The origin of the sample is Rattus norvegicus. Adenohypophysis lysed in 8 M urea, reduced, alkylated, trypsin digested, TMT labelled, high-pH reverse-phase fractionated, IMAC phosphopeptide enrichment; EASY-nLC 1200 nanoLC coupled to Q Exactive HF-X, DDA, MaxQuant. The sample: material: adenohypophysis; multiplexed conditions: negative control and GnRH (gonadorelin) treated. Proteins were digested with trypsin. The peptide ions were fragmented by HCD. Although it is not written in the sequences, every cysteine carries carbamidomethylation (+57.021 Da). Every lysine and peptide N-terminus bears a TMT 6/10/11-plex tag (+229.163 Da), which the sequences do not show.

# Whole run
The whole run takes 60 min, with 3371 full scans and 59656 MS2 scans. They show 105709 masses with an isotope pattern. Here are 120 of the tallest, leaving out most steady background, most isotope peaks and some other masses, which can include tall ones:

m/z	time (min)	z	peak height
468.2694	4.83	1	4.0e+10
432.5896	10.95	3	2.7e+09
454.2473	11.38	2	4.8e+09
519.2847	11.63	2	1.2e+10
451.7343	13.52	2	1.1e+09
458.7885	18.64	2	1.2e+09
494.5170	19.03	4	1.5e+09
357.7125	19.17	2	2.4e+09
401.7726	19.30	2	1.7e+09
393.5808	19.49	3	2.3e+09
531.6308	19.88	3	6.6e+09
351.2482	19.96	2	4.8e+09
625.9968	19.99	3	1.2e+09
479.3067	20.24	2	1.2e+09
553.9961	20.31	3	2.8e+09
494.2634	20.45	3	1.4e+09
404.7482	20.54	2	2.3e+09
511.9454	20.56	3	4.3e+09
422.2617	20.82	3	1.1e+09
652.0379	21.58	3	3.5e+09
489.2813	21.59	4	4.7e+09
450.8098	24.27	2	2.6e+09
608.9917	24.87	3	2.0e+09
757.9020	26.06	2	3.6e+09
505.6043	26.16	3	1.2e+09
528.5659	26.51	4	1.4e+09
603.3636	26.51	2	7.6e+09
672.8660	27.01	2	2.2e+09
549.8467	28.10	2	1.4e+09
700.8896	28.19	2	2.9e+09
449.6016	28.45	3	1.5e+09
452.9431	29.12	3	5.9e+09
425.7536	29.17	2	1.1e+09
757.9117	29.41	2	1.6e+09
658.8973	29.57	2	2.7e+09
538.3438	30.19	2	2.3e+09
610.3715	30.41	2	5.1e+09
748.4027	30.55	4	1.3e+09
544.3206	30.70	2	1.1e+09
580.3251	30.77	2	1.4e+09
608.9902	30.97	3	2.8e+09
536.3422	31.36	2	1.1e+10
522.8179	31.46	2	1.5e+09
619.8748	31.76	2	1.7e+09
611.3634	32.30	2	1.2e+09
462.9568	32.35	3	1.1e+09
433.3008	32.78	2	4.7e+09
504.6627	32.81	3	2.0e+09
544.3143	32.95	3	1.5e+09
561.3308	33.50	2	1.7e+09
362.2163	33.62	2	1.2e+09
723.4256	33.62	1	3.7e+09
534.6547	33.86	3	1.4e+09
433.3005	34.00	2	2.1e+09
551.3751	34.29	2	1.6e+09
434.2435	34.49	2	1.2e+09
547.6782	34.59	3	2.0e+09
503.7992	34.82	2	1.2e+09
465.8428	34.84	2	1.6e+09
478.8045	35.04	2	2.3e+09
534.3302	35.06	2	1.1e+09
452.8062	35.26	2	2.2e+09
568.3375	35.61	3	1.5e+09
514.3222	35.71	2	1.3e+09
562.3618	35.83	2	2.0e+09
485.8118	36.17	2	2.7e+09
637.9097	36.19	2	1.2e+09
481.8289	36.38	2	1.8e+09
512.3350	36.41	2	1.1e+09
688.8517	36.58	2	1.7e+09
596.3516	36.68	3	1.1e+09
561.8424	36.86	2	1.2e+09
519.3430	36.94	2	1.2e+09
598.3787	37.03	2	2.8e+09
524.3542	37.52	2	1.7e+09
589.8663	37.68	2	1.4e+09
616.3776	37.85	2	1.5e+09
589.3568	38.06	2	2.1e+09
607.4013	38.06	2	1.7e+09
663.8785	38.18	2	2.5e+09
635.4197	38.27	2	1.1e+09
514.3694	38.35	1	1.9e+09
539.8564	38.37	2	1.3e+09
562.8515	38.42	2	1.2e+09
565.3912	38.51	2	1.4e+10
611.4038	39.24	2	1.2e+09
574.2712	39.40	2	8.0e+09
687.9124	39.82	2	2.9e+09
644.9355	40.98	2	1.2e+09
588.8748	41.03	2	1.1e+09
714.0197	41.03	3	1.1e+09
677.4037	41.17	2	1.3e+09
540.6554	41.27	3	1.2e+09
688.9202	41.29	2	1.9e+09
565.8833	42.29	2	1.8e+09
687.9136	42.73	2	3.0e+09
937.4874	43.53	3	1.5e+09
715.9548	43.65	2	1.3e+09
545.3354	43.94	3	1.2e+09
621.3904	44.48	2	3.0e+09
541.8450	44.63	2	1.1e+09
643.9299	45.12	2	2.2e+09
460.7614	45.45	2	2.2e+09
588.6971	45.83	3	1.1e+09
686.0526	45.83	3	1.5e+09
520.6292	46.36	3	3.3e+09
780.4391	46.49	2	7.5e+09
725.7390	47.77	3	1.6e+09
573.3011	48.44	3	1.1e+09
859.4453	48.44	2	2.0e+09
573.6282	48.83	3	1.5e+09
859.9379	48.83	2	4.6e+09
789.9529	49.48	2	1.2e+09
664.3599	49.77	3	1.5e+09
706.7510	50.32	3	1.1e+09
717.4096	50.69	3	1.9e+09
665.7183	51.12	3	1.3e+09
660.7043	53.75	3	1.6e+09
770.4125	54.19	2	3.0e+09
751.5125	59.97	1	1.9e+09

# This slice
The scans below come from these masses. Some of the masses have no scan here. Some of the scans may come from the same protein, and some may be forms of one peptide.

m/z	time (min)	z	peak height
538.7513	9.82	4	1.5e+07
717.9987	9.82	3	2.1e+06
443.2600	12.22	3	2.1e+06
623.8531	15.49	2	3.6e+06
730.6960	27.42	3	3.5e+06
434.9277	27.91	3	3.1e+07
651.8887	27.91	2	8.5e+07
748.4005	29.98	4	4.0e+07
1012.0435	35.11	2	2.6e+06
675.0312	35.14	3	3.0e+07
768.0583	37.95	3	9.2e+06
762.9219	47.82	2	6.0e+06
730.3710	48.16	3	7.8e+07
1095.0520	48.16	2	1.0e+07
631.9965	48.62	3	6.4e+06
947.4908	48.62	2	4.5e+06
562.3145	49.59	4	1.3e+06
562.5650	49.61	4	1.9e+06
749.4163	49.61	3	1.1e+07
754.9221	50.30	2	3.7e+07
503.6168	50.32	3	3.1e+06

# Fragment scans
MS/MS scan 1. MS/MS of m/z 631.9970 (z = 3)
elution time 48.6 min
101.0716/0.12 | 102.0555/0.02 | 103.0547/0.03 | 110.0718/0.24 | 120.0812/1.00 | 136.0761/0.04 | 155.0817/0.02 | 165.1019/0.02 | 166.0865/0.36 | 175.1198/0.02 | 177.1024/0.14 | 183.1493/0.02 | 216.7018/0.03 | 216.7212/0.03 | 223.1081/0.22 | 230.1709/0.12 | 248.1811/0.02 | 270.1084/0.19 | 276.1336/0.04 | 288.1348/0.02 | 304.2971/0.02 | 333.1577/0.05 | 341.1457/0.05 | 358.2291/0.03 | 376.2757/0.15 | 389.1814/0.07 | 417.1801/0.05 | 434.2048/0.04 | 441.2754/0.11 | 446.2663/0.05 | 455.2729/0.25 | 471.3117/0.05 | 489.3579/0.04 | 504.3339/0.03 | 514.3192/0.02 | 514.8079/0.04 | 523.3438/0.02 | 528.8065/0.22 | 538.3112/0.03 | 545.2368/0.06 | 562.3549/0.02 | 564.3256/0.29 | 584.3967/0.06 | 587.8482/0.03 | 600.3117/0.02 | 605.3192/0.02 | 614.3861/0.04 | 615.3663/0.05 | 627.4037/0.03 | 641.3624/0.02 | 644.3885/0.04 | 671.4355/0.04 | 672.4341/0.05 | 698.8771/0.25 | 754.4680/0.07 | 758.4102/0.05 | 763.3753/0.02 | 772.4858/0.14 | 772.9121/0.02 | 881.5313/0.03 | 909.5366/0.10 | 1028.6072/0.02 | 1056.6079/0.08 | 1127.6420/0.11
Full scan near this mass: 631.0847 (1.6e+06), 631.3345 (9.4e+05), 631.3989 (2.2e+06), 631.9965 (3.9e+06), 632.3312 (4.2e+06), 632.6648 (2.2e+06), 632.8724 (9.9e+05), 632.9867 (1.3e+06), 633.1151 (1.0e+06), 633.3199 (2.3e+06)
Top candidate: QLISTHFAPGDFQGF
Confidence in the match: confident
From: Heparan sulfate proteoglycan 2 (Hspg2, F1LTJ5)
Explained peaks:
101.0716	immonium Q
110.0718	immonium H
120.0812	immonium F
155.0817	int PG
166.0865	y1
223.1081	y2
230.1709	tag ion
270.1084	int PGD
276.1336	int FQ
333.1577	y3-H2O
341.1457	int APGD
358.2291	b1
417.1801	int PGDF
446.2663	b6-H2O++
455.2729	b6++
471.3117	b2
528.8065	b7++
545.2368	int PGDFQ
564.3256	b8++
584.3967	b3
641.3624	b10++
671.4355	b4
698.8771	b11++
754.4680	b5-H2O
909.5366	b6
1028.6072	a7
1056.6079	b7
1127.6420	b8

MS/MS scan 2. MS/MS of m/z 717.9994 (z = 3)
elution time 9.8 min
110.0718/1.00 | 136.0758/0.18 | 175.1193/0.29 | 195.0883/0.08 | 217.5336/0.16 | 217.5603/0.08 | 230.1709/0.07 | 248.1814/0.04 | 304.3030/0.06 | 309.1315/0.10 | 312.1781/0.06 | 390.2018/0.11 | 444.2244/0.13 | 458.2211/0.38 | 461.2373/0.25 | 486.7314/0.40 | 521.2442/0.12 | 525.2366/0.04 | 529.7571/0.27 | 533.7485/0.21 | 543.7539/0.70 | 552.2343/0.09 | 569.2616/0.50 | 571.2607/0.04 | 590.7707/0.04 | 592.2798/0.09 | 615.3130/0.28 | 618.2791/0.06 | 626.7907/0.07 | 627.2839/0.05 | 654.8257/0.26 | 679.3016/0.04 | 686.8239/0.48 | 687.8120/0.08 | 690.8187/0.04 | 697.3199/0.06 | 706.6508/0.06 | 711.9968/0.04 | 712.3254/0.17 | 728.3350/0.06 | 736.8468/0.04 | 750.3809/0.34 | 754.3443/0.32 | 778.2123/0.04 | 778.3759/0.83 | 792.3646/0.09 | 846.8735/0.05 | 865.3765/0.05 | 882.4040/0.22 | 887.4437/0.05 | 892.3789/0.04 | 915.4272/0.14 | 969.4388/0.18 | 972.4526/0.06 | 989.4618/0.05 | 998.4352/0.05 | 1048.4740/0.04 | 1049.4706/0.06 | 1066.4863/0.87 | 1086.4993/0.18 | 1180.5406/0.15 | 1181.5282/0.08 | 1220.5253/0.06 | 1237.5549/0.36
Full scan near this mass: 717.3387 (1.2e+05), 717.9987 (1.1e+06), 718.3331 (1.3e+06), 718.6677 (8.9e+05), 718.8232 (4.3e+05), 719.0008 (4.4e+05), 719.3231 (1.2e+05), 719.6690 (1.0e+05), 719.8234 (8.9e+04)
Top candidate: CAPGYHGNPSQGQPCHR
Confidence in the match: confident
From: Heparan sulfate proteoglycan 2 (Hspg2, F1LTJ5)
Explained peaks:
110.0718	immonium H
136.0758	immonium Y
175.1193	y1
195.0883	int HG
230.1709	tag ion
309.1315	int HGN
312.1781	y2
390.2018	b1
458.2211	b6++
461.2373	b2
486.7314	b7++
525.2366	y9-NH3++
533.7485	y9++
543.7539	b8++
552.2343	y4-NH3
569.2616	y4
590.7707	y10++
592.2798	b9++
615.3130	b4
626.7907	b10-H2O++
627.2839	b10-NH3++
679.3016	y12-NH3++
687.8120	y12++
690.8187	b11-H2O++
697.3199	y5
711.9968	p-H2O+++
712.3254	p-NH3+++
728.3350	b12++
750.3809	a5
754.3443	y6
778.3759	b5
792.3646	b13++
865.3765	y7-NH3
882.4040	y7
887.4437	a6
915.4272	b6
969.4388	y8
972.4526	b7
1048.4740	y9-H2O
1066.4863	y9
1086.4993	b8
1220.5253	y11-NH3
1237.5549	y11

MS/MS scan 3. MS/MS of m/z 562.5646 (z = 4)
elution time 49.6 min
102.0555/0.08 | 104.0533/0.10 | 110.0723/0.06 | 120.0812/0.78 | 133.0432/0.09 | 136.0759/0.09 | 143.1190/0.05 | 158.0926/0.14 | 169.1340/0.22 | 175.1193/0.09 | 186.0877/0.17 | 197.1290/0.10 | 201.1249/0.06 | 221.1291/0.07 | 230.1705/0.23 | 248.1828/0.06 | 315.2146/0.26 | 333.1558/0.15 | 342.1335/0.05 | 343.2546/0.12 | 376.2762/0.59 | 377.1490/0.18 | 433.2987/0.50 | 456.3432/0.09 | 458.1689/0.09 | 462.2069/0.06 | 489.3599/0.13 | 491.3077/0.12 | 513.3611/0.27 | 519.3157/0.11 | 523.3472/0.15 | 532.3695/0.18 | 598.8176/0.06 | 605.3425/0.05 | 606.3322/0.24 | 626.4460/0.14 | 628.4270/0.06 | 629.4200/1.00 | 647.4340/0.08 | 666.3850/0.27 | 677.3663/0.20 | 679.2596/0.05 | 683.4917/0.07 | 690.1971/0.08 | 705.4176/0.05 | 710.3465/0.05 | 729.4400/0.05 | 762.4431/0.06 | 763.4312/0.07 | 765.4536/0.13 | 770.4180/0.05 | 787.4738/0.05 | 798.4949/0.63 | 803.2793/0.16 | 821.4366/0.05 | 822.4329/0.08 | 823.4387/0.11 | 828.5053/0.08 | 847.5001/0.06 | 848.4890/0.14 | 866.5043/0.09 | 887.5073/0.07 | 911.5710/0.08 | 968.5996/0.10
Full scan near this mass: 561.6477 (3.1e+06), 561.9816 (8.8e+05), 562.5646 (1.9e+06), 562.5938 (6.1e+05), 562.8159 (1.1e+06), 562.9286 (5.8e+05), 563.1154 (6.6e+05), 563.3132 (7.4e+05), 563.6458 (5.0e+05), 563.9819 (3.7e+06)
Top candidate: ILGLGDLGCN[Deamidated]GM[Oxidation]GIPVGK at M+1
Confidence in the match: fairly confident
From: NADP-dependent malic enzyme (Me1, P13697)
Explained peaks:
104.0533	immonium M
133.0432	immonium C(cam)
169.1340	int PV-CO
197.1290	int PV
230.1705	tag ion
315.2146	y4++
343.2546	b1
376.2762	y1
433.2987	y2
456.3432	b2
513.3611	b3
532.3695	y3
626.4460	b4
629.4200	y4
798.4949	b6
911.5710	b7
968.5996	b8

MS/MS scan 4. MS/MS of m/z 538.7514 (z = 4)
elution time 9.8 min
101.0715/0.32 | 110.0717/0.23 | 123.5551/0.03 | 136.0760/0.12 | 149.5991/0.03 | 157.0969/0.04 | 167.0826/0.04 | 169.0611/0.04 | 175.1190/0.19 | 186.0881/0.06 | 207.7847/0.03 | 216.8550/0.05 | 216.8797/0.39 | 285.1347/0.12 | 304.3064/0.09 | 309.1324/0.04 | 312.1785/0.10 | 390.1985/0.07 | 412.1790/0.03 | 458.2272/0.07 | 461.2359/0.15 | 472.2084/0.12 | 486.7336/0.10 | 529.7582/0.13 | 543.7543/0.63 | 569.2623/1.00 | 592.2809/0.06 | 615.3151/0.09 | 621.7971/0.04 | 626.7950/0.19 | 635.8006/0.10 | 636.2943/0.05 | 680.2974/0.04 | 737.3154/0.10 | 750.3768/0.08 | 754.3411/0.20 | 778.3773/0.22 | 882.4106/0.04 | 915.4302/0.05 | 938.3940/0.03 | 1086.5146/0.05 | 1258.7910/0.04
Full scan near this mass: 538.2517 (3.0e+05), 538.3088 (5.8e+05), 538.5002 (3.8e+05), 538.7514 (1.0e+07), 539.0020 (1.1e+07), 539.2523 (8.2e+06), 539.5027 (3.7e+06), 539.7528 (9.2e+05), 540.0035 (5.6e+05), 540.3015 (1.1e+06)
The same neutral mass as scan 2, at another charge and at about the same time. The peaks in common include that scan's b8, b8++, b9++, y1, y2, y4, y6 and y7.
Top candidate: CAPGYHGNPSQGQPCHR
Confidence in the match: confident
From: Heparan sulfate proteoglycan 2 (Hspg2, F1LTJ5)
Explained peaks:
101.0715	immonium Q
110.0717	immonium H
136.0760	immonium Y
175.1190	y1
186.0881	int QG
285.1347	y4++
309.1324	int HGN
312.1785	y2
390.1985	b1
458.2272	b6++
461.2359	b2
472.2084	y3
486.7336	b7++
543.7543	b8++
569.2623	y4
592.2809	b9++
615.3151	b4
626.7950	b10-H2O++
635.8006	b10++
680.2974	y5-NH3
737.3154	y6-NH3
750.3768	a5
754.3411	y6
778.3773	b5
882.4106	y7
915.4302	b6
1086.5146	b8

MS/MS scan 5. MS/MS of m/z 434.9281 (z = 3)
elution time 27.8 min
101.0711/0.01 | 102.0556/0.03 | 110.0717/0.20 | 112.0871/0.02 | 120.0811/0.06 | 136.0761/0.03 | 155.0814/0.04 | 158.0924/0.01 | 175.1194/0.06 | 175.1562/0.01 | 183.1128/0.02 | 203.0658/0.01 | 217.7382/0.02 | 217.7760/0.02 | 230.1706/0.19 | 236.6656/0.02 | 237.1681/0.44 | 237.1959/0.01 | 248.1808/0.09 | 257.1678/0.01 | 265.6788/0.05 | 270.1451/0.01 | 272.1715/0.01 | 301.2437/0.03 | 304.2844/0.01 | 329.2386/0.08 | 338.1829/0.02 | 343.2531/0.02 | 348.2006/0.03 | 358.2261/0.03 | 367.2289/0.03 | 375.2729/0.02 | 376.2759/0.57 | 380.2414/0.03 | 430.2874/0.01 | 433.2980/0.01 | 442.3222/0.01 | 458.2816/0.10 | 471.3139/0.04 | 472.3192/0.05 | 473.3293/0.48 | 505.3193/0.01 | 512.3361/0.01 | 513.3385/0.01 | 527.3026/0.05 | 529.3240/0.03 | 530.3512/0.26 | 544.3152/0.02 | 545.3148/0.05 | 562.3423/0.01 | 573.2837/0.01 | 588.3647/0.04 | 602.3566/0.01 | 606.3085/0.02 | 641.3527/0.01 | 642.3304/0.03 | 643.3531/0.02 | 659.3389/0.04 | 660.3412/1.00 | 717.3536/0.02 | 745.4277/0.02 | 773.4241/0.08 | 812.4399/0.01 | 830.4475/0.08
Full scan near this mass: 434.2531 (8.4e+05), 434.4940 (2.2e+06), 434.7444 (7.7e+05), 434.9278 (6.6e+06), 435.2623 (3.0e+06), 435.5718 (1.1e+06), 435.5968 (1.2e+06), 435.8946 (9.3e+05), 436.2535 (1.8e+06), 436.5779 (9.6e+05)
Top candidate: VESDLGPK
Confidence in the match: confident
From: Heparan sulfate proteoglycan 2 (Hspg2, F1LTJ5)
Explained peaks:
102.0556	immonium E
155.0814	int GP
203.0658	int SD
230.1706	tag ion
237.1681	y2++
257.1678	y3-NH3++
265.6788	y3++
301.2437	a1
329.2386	b1
376.2759	y1
430.2874	a2
458.2816	b2
473.3293	y2
512.3361	y3-H2O
527.3026	b3-H2O
530.3512	y3
545.3148	b3
642.3304	b4-H2O
660.3412	b4
745.4277	a5
773.4241	b5
812.4399	b6-H2O
830.4475	b6

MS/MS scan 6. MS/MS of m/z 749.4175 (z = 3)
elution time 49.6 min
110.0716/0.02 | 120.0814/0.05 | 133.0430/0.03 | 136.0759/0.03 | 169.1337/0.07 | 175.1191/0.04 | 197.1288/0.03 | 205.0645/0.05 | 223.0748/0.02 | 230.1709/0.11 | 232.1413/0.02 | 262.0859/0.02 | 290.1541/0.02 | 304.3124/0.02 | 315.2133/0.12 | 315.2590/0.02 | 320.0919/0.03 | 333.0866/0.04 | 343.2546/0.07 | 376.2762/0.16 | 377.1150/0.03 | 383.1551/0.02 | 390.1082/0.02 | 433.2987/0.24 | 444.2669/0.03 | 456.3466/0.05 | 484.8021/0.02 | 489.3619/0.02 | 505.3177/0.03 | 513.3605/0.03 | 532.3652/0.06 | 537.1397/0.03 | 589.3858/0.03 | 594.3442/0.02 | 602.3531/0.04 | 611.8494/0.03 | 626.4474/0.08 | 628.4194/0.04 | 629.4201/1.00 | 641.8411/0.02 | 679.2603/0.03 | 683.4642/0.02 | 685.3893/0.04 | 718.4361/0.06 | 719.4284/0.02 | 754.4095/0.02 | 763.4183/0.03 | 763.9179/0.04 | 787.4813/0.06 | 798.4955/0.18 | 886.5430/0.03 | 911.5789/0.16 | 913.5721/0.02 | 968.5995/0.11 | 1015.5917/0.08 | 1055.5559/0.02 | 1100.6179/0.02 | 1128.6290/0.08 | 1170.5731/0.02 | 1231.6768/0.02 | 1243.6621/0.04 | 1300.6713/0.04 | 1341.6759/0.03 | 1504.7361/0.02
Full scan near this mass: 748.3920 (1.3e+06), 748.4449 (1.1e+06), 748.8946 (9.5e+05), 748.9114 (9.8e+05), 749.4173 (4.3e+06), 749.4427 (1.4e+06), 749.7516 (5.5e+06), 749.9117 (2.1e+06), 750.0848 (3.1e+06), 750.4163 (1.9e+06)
Top candidate: ILGLGDLGCN[Deamidated]GM[Oxidation]GIPVGK
Confidence in the match: confident
From: NADP-dependent malic enzyme (Me1, P13697)
Explained peaks:
133.0430	immonium C(cam)
169.1337	int PV-CO
197.1288	int PV
205.0645	int GM[Oxidation]
230.1709	tag ion
262.0859	int GM[Oxidation]G
315.2133	y4++
315.2590	a1
320.0919	int N[Deamidated]GM[Oxidation]
333.0866	int GCN[Deamidated]
343.2546	b1
376.2762	y1
377.1150	int N[Deamidated]GM[Oxidation]G
390.1082	int GCN[Deamidated]G
433.2987	y2
513.3605	b3
532.3652	y3
626.4474	b4
629.4201	y4
683.4642	b5
798.4955	b6
911.5789	b7
968.5995	b8
1128.6290	b9
1243.6621	b10
1300.6713	b11
1504.7361	b13

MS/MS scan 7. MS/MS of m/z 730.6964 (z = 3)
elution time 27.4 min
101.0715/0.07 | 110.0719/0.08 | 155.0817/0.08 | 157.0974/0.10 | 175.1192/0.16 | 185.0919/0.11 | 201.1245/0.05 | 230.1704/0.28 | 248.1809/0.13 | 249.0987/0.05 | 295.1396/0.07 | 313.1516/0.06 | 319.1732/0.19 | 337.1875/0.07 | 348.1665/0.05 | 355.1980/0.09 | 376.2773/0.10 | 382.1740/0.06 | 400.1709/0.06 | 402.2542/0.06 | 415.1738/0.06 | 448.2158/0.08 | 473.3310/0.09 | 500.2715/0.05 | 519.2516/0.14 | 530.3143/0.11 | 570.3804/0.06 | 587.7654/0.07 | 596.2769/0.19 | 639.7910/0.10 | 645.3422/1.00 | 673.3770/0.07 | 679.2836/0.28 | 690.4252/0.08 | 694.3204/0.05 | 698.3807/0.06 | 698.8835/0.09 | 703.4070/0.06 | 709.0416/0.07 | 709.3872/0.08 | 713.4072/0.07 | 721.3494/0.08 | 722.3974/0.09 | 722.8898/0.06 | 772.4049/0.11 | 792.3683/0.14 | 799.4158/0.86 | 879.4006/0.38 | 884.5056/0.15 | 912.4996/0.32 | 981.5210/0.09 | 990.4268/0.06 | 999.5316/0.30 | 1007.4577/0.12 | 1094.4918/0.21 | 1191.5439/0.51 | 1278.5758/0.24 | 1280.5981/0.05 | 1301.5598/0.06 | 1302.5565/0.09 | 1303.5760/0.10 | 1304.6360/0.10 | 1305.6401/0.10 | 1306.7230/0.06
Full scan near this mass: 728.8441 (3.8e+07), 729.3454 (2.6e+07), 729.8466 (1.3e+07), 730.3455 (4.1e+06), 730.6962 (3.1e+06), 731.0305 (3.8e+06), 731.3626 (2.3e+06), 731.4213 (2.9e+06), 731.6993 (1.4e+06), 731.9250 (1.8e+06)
Top candidate: TAQDPGISPSQSLCAEGSR
Confidence in the match: confident
From: CCM2 scaffold protein (Ccm2, A0A8I5ZT10)
Explained peaks:
101.0715	immonium Q
155.0817	int PG
157.0974	int SP-CO
175.1192	y1
185.0919	int SP
201.1245	int IS
230.1704	tag ion
295.1396	int PSQ-H2O
313.1516	int PSQ
319.1732	y3
355.1980	int PGIS
402.2542	b2
448.2158	y4
519.2516	y5
530.3143	b3
587.7654	y11-NH3++
596.2769	y11++
639.7910	y12++
645.3422	b4
679.2836	y6
792.3683	y7
799.4158	b6
879.4006	y8
884.5056	a7
912.4996	b7
981.5210	b8-H2O
990.4268	y9-NH3
999.5316	b8
1007.4577	y9
1094.4918	y10
1191.5439	y11
1278.5758	y12

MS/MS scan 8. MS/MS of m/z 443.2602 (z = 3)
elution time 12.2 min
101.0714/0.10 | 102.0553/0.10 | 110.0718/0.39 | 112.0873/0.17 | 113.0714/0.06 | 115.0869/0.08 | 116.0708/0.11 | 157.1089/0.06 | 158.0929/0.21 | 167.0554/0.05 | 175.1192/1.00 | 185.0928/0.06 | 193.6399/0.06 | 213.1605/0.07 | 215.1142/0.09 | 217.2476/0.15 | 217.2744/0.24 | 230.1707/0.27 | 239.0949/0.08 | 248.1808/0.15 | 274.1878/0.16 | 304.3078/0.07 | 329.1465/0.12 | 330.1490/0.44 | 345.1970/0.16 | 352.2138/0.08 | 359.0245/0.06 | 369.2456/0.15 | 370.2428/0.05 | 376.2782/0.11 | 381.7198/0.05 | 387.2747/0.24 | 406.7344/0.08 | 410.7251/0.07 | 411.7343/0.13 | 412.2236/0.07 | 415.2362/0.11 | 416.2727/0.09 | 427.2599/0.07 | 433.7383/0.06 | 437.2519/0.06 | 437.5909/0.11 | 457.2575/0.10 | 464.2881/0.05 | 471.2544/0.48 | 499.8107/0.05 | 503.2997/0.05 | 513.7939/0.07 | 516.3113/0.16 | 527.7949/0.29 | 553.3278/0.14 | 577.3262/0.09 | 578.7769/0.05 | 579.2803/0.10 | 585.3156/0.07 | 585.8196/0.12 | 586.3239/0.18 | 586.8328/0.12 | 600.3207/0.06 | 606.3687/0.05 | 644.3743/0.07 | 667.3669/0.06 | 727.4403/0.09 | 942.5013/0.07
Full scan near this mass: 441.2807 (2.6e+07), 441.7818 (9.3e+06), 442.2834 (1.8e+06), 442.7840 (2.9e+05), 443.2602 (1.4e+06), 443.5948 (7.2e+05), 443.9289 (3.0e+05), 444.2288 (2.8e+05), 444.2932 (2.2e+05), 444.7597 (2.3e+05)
Top candidate: RPSNQELVR
Confidence in the match: confident
From: Heparan sulfate proteoglycan 2 (Hspg2, F1LTJ5)
Explained peaks:
101.0714	immonium Q
102.0553	immonium E
112.0873	immonium R-NH3
157.1089	y1-H2O
158.0929	y1-NH3
175.1192	y1
193.6399	b1++
230.1707	tag ion
274.1878	y2
370.2428	y3-NH3
387.2747	y3
406.7344	b5++
437.2519	p-H2O+++
471.2544	b6++
516.3113	y4
527.7949	b7++
553.3278	b3-NH3
577.3262	b8++
644.3743	y5
667.3669	b4-NH3
942.5013	y8

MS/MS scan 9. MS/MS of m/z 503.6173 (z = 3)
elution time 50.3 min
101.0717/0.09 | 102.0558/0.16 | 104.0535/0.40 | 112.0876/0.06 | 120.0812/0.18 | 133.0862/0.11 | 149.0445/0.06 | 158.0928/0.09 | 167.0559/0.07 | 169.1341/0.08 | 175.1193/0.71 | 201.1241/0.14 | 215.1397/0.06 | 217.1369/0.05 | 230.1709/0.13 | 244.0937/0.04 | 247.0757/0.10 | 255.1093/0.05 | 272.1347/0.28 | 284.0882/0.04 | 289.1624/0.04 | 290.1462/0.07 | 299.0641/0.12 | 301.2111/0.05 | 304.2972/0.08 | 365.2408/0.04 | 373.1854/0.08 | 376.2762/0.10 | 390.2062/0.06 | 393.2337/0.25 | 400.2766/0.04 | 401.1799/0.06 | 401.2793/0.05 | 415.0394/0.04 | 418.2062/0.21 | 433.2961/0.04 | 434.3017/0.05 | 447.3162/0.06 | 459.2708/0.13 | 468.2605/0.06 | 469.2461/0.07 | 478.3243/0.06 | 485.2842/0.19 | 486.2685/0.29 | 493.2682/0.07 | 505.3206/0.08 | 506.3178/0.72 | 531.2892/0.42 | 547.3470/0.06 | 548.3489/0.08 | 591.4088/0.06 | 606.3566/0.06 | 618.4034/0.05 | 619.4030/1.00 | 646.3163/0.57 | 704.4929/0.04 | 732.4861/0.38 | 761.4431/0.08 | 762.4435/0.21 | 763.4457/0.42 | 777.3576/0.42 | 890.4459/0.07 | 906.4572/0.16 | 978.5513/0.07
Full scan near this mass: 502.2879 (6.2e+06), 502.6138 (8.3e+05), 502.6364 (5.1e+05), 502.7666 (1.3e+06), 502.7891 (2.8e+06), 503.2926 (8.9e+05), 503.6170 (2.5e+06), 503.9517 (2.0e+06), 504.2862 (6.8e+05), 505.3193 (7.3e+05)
Top candidate: YLLLMDLQDR
Confidence in the match: confident
From: NADP-dependent malic enzyme (Me1, P13697)
Explained peaks:
101.0717	immonium Q
104.0535	immonium M
112.0876	immonium R-NH3
158.0928	y1-NH3
175.1193	y1
230.1709	tag ion
244.0937	int QD
247.0757	int MD
272.1347	y2-H2O
290.1462	y2
365.2408	a1
393.2337	b1
401.1799	y3-NH3
418.2062	y3
478.3243	a2
506.3178	b2
531.2892	y4
591.4088	a3
619.4030	b3
646.3163	y5
704.4929	a4
732.4861	b4
777.3576	y6
890.4459	y7
978.5513	b6

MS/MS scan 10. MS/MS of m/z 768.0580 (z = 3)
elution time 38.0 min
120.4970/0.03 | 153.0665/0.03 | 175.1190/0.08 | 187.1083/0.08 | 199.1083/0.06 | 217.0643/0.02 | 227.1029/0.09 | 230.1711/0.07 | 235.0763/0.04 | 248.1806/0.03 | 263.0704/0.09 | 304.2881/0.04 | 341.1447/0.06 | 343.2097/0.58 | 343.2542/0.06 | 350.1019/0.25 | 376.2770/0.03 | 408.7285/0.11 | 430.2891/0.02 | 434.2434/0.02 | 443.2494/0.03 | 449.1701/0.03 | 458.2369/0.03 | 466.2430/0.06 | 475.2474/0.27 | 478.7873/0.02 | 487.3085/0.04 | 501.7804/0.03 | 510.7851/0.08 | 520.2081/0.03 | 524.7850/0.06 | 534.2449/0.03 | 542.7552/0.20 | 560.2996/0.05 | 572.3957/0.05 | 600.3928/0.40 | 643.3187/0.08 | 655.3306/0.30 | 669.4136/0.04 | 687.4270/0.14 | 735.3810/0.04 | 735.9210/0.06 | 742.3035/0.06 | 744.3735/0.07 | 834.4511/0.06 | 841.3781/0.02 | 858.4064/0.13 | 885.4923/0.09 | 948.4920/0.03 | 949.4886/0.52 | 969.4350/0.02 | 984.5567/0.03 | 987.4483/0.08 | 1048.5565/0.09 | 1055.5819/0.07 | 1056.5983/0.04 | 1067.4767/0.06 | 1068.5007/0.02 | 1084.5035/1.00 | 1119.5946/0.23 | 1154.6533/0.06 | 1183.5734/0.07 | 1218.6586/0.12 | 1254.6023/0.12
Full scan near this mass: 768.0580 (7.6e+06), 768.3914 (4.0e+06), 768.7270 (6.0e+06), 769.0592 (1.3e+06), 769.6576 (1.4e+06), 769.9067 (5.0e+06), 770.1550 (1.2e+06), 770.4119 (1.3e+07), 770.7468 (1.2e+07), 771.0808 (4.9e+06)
Top candidate: LSGISM[Oxidation]DVAVPENTGQDPAR
Confidence in the match: confident
From: Heparan sulfate proteoglycan 2 (Hspg2, F1LTJ5)
Explained peaks:
175.1190	y1
199.1083	int PE-CO
217.0643	int SM[Oxidation]-H2O
227.1029	int PE
230.1711	tag ion
235.0763	int SM[Oxidation]
263.0704	int M[Oxidation]D
341.1447	int PEN
343.2097	y3
343.2542	b1
350.1019	int SM[Oxidation]D
430.2891	b2
449.1701	int SM[Oxidation]DV
458.2369	y4
487.3085	b3
534.2449	y10-NH3++
542.7552	y10++
572.3957	a4
600.3928	b4
643.3187	y6
669.4136	b5-H2O
687.4270	b5
841.3781	y8-NH3
858.4064	y8
885.4923	b7-CH4SO
949.4886	b7
969.4350	y9-H2O
984.5567	b8-CH4SO
987.4483	y9
1048.5565	b8
1067.4767	y10-NH3
1084.5035	y10
1119.5946	b9
1183.5734	y11
1218.6586	b10
1254.6023	y12

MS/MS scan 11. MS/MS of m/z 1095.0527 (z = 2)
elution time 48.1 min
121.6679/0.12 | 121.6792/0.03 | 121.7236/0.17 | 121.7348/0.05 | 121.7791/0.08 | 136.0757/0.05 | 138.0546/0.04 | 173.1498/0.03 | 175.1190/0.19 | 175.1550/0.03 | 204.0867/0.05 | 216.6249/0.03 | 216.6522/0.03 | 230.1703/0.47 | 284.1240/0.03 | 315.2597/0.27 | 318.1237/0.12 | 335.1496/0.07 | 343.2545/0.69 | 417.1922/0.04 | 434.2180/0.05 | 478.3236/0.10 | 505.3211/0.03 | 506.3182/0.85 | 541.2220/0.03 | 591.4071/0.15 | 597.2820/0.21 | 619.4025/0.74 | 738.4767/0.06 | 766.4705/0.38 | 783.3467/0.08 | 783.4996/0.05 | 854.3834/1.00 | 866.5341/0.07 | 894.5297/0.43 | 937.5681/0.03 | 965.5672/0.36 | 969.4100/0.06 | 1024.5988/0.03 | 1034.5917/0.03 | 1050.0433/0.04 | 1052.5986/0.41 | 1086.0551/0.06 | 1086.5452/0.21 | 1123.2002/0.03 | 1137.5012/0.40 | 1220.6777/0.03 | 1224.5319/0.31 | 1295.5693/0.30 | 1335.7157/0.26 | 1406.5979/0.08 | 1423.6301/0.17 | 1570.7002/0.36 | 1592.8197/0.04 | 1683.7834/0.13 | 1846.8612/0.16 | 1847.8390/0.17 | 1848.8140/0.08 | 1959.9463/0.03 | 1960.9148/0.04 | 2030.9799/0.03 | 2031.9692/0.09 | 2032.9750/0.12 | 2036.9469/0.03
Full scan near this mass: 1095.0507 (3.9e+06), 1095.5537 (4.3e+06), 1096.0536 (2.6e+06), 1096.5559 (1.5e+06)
Top candidate: LYIFQASPADAGEYVCR
Confidence in the match: confident
From: Heparan sulfate proteoglycan 2 (Hspg2, F1LTJ5)
Explained peaks:
136.0757	immonium Y
175.1190	y1
230.1703	tag ion
284.1240	int PAD
315.2597	a1
318.1237	y2-NH3
335.1496	y2
343.2545	b1
417.1922	y3-NH3
434.2180	y3
478.3236	a2
506.3182	b2
541.2220	int PADAGE
591.4071	a3
597.2820	y4
619.4025	b3
738.4767	a4
766.4705	b4
783.3467	y6
854.3834	y7
866.5341	a5
894.5297	b5
937.5681	a6
965.5672	b6
969.4100	y8
1024.5988	a7
1034.5917	b7-H2O
1052.5986	b7
1086.5452	p-NH3++
1137.5012	y10
1220.6777	b9
1224.5319	y11
1295.5693	y12
1335.7157	b10
1406.5979	y13-NH3
1423.6301	y13
1570.7002	y14
1592.8197	b13
1683.7834	y15

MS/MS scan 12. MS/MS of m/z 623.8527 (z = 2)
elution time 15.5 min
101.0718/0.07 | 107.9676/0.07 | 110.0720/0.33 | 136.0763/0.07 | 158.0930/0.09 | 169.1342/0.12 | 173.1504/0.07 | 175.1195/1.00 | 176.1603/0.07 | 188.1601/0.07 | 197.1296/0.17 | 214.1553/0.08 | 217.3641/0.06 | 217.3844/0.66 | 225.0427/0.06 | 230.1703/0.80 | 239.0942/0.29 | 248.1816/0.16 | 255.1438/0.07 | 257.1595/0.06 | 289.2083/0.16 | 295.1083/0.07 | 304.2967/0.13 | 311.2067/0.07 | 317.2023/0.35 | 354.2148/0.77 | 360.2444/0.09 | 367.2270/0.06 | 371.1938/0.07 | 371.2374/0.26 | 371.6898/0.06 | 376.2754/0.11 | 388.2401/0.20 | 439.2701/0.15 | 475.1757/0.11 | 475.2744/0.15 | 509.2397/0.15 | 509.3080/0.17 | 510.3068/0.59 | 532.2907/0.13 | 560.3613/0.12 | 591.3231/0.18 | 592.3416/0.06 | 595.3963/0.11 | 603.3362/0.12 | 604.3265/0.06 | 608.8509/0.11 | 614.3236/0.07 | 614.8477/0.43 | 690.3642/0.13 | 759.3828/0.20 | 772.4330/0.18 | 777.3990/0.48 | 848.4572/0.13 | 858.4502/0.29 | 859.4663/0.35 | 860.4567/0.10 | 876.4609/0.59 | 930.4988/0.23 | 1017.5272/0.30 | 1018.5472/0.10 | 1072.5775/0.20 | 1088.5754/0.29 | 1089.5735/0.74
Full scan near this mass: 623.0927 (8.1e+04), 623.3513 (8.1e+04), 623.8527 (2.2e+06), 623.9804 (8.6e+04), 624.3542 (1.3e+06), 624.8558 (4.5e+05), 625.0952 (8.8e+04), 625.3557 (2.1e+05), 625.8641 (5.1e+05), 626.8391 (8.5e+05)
Top candidate: SASGASSVPVR
Confidence in the match: confident
From: Heparan sulfate proteoglycan 2 (Hspg2, F1LTJ5)
Explained peaks:
158.0930	y1-NH3
169.1342	int VP-CO
175.1195	y1
197.1296	int VP
230.1703	tag ion
257.1595	y2-NH3
289.2083	a1
317.2023	b1
354.2148	y3-NH3
360.2444	a2
371.1938	int SSVP
371.2374	y3
388.2401	b2
475.2744	b3
532.2907	b4
603.3362	b5
614.8477	p-H2O++
690.3642	b6
759.3828	b7-H2O
772.4330	y8
777.3990	b7
858.4502	b8-H2O
859.4663	y9
876.4609	b8
930.4988	y10
1072.5775	b10

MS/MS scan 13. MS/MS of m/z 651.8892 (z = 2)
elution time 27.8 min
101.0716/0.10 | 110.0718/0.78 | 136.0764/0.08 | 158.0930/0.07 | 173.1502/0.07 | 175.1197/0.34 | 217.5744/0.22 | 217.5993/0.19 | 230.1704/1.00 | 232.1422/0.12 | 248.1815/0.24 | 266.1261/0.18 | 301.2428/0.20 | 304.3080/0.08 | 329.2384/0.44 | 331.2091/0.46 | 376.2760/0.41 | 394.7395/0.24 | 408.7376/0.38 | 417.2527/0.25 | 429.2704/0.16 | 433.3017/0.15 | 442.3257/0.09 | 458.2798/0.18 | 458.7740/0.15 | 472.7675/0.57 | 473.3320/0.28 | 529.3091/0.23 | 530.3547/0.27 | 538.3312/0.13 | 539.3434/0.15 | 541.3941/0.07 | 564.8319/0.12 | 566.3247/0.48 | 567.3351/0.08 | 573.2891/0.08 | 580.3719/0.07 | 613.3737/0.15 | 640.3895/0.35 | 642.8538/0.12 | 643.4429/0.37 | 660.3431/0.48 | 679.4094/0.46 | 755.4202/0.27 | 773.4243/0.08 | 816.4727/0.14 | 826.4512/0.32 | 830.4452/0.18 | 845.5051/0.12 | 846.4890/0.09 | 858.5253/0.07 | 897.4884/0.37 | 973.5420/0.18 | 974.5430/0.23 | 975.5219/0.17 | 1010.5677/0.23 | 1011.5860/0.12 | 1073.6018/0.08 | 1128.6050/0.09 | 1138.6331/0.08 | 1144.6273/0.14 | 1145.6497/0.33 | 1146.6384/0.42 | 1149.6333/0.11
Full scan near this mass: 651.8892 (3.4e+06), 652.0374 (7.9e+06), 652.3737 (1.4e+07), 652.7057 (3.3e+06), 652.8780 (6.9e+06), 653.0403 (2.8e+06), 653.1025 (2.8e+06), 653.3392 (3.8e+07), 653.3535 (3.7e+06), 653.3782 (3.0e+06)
Same neutral mass as scan 5, at another charge and at about the same time. The peaks in common include that scan's b1, b2, b4, b5, b6, y1, y2 and y3.
Top candidate: VESDLGPK
Confidence in the match: confident
From: Heparan sulfate proteoglycan 2 (Hspg2, F1LTJ5)
Explained peaks:
230.1704	tag ion
301.2428	a1
329.2384	b1
376.2760	y1
458.2798	b2
473.3320	y2
530.3547	y3
643.4429	y4
660.3431	b4
755.4202	b5-H2O
773.4243	b5
830.4452	b6
845.5051	y6
974.5430	y7
Likely interfering peptide: AQHLHQLAADTYK, 3+, precursor 652.04. Ions: b2 429.2704, y2 539.3434, b3 566.3247, y3 640.3895, b4 679.4094, b5 816.4727, y5 826.4512, y6 897.4884, y8 1138.6331

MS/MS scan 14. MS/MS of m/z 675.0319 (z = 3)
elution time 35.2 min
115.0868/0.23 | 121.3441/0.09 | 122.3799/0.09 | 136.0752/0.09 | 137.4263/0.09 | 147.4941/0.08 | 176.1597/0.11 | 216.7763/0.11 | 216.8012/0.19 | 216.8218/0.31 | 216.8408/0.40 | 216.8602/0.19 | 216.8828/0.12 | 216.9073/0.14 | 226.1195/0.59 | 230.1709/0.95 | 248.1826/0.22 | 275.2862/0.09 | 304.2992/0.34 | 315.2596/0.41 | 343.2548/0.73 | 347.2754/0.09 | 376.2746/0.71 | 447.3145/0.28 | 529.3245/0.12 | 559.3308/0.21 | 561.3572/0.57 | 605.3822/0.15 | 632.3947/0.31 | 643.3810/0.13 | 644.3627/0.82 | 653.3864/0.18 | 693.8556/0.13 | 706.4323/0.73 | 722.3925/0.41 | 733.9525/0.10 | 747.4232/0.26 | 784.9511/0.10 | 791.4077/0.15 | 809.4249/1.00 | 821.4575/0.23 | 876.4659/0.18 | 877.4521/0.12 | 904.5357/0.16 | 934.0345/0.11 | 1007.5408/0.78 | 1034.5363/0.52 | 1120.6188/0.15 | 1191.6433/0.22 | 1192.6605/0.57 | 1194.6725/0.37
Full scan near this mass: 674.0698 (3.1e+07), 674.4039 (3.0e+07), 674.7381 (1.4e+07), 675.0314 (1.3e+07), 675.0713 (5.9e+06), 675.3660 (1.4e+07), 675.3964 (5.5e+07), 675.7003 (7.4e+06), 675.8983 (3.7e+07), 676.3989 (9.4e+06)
Top candidate: SIEYSPQLEDANAK
Confidence in the match: confident
From: Heparan sulfate proteoglycan 2 (Hspg2, F1LTJ5)
Explained peaks:
136.0752	immonium Y
230.1709	tag ion
376.2746	y1
447.3145	y2
559.3308	b3
561.3572	y3
632.3947	y4
722.3925	b4
747.4232	y5
791.4077	b5-H2O
809.4249	b5
876.4659	y6
1034.5363	b7
Likely interfering peptide: IWDTTQK, 2+, precursor 675.40. Ions: y3 605.3822, b3 644.3627, y4 706.4323, y5 821.4575, y6 1007.5408

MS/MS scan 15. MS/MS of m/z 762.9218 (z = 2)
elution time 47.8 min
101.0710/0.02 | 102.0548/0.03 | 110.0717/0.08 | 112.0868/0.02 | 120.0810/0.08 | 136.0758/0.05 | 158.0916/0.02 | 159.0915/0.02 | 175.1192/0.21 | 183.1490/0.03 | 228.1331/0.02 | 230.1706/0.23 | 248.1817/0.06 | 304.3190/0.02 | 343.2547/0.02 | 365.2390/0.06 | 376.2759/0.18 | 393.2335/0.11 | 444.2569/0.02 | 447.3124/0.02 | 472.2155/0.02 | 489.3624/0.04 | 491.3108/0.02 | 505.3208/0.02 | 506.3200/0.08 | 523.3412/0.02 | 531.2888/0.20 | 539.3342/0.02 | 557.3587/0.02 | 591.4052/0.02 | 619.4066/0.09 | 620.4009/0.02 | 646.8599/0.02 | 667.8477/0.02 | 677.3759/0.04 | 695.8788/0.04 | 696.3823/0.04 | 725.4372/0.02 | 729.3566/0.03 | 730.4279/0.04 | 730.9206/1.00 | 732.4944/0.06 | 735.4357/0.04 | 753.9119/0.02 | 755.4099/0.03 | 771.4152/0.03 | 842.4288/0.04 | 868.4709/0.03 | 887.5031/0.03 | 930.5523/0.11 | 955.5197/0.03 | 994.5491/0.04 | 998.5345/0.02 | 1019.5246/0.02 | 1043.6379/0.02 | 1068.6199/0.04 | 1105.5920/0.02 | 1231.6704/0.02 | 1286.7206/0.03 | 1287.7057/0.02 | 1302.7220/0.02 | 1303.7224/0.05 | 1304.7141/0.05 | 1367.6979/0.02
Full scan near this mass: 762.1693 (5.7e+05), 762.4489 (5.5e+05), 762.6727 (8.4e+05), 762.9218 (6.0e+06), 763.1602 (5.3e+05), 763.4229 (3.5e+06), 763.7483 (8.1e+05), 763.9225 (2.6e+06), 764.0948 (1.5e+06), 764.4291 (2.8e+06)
Compared with scan 9, this peptide measures about 16.00 Da heavier. Shared peaks include that scan's b1, b2, b3, b4, y1 and y4. Moved by the same mass: that scan's b6 to 994.5491.
Top candidate: YLLLM[Oxidation]DLQDR
Confidence in the match: confident
From: NADP-dependent malic enzyme (Me1, P13697)
Explained peaks:
101.0710	immonium Q
112.0868	immonium R-NH3
136.0758	immonium Y
158.0916	y1-NH3
175.1192	y1
230.1706	tag ion
365.2390	a1
393.2335	b1
506.3200	b2
531.2888	y4
591.4052	a3
619.4066	b3
729.3566	y6-CH4SO
730.9206	p-CH4SO++
732.4944	b4
753.9119	p-H2O++
930.5523	b6-CH4SO
955.5197	y8-CH4SO
994.5491	b6
1019.5246	y8
1043.6379	b7-CH4SO
1286.7206	b9-CH4SO

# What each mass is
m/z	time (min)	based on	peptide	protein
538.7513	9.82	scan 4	CAPGYHGNPSQGQPCHR	Hspg2
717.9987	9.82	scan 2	CAPGYHGNPSQGQPCHR	Hspg2
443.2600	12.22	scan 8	RPSNQELVR	Hspg2
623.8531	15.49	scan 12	SASGASSVPVR	Hspg2
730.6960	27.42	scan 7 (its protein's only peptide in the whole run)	TAQDPGISPSQSLCAEGSR	Ccm2 (rests on one peptide)
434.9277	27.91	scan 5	VESDLGPK	Hspg2
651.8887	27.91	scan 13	VESDLGPK	Hspg2
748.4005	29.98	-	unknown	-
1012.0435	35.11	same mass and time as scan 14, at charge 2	SIEYSPQLEDANAK	Hspg2
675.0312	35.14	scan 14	SIEYSPQLEDANAK	Hspg2
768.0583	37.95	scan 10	LSGISM[Oxidation]DVAVPENTGQDPAR	Hspg2
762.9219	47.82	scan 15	YLLLM[Oxidation]DLQDR	Me1
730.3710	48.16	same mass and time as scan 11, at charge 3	LYIFQASPADAGEYVCR	Hspg2
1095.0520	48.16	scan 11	LYIFQASPADAGEYVCR	Hspg2
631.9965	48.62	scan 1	QLISTHFAPGDFQGF	Hspg2
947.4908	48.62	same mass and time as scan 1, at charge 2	QLISTHFAPGDFQGF	Hspg2
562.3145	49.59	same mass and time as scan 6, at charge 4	ILGLGDLGCN[Deamidated]GM[Oxidation]GIPVGK	Me1
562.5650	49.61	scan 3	ILGLGDLGCN[Deamidated]GM[Oxidation]GIPVGK at M+1	Me1
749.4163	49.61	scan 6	ILGLGDLGCN[Deamidated]GM[Oxidation]GIPVGK	Me1
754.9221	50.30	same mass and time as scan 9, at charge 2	YLLLMDLQDR	Me1
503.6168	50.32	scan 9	YLLLMDLQDR	Me1

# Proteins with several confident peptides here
- Scans 1, 2, 4, 5, 8, 10, 11, 12, 13 and 14: 8 peptides of Heparan sulfate proteoglycan 2 (Hspg2, F1LTJ5). These scans cover residues 93-106, 886-894, 1118-1137, 1265-1281, 1358-1372, 2059-2069, 2134-2141 and 2312-2328 of its 4408 residues.
- Scans 3, 6, 9 and 15: 2 peptides of NADP-dependent malic enzyme (Me1, P13697). These scans cover residues 72-81 and 156-173 of its 572 residues.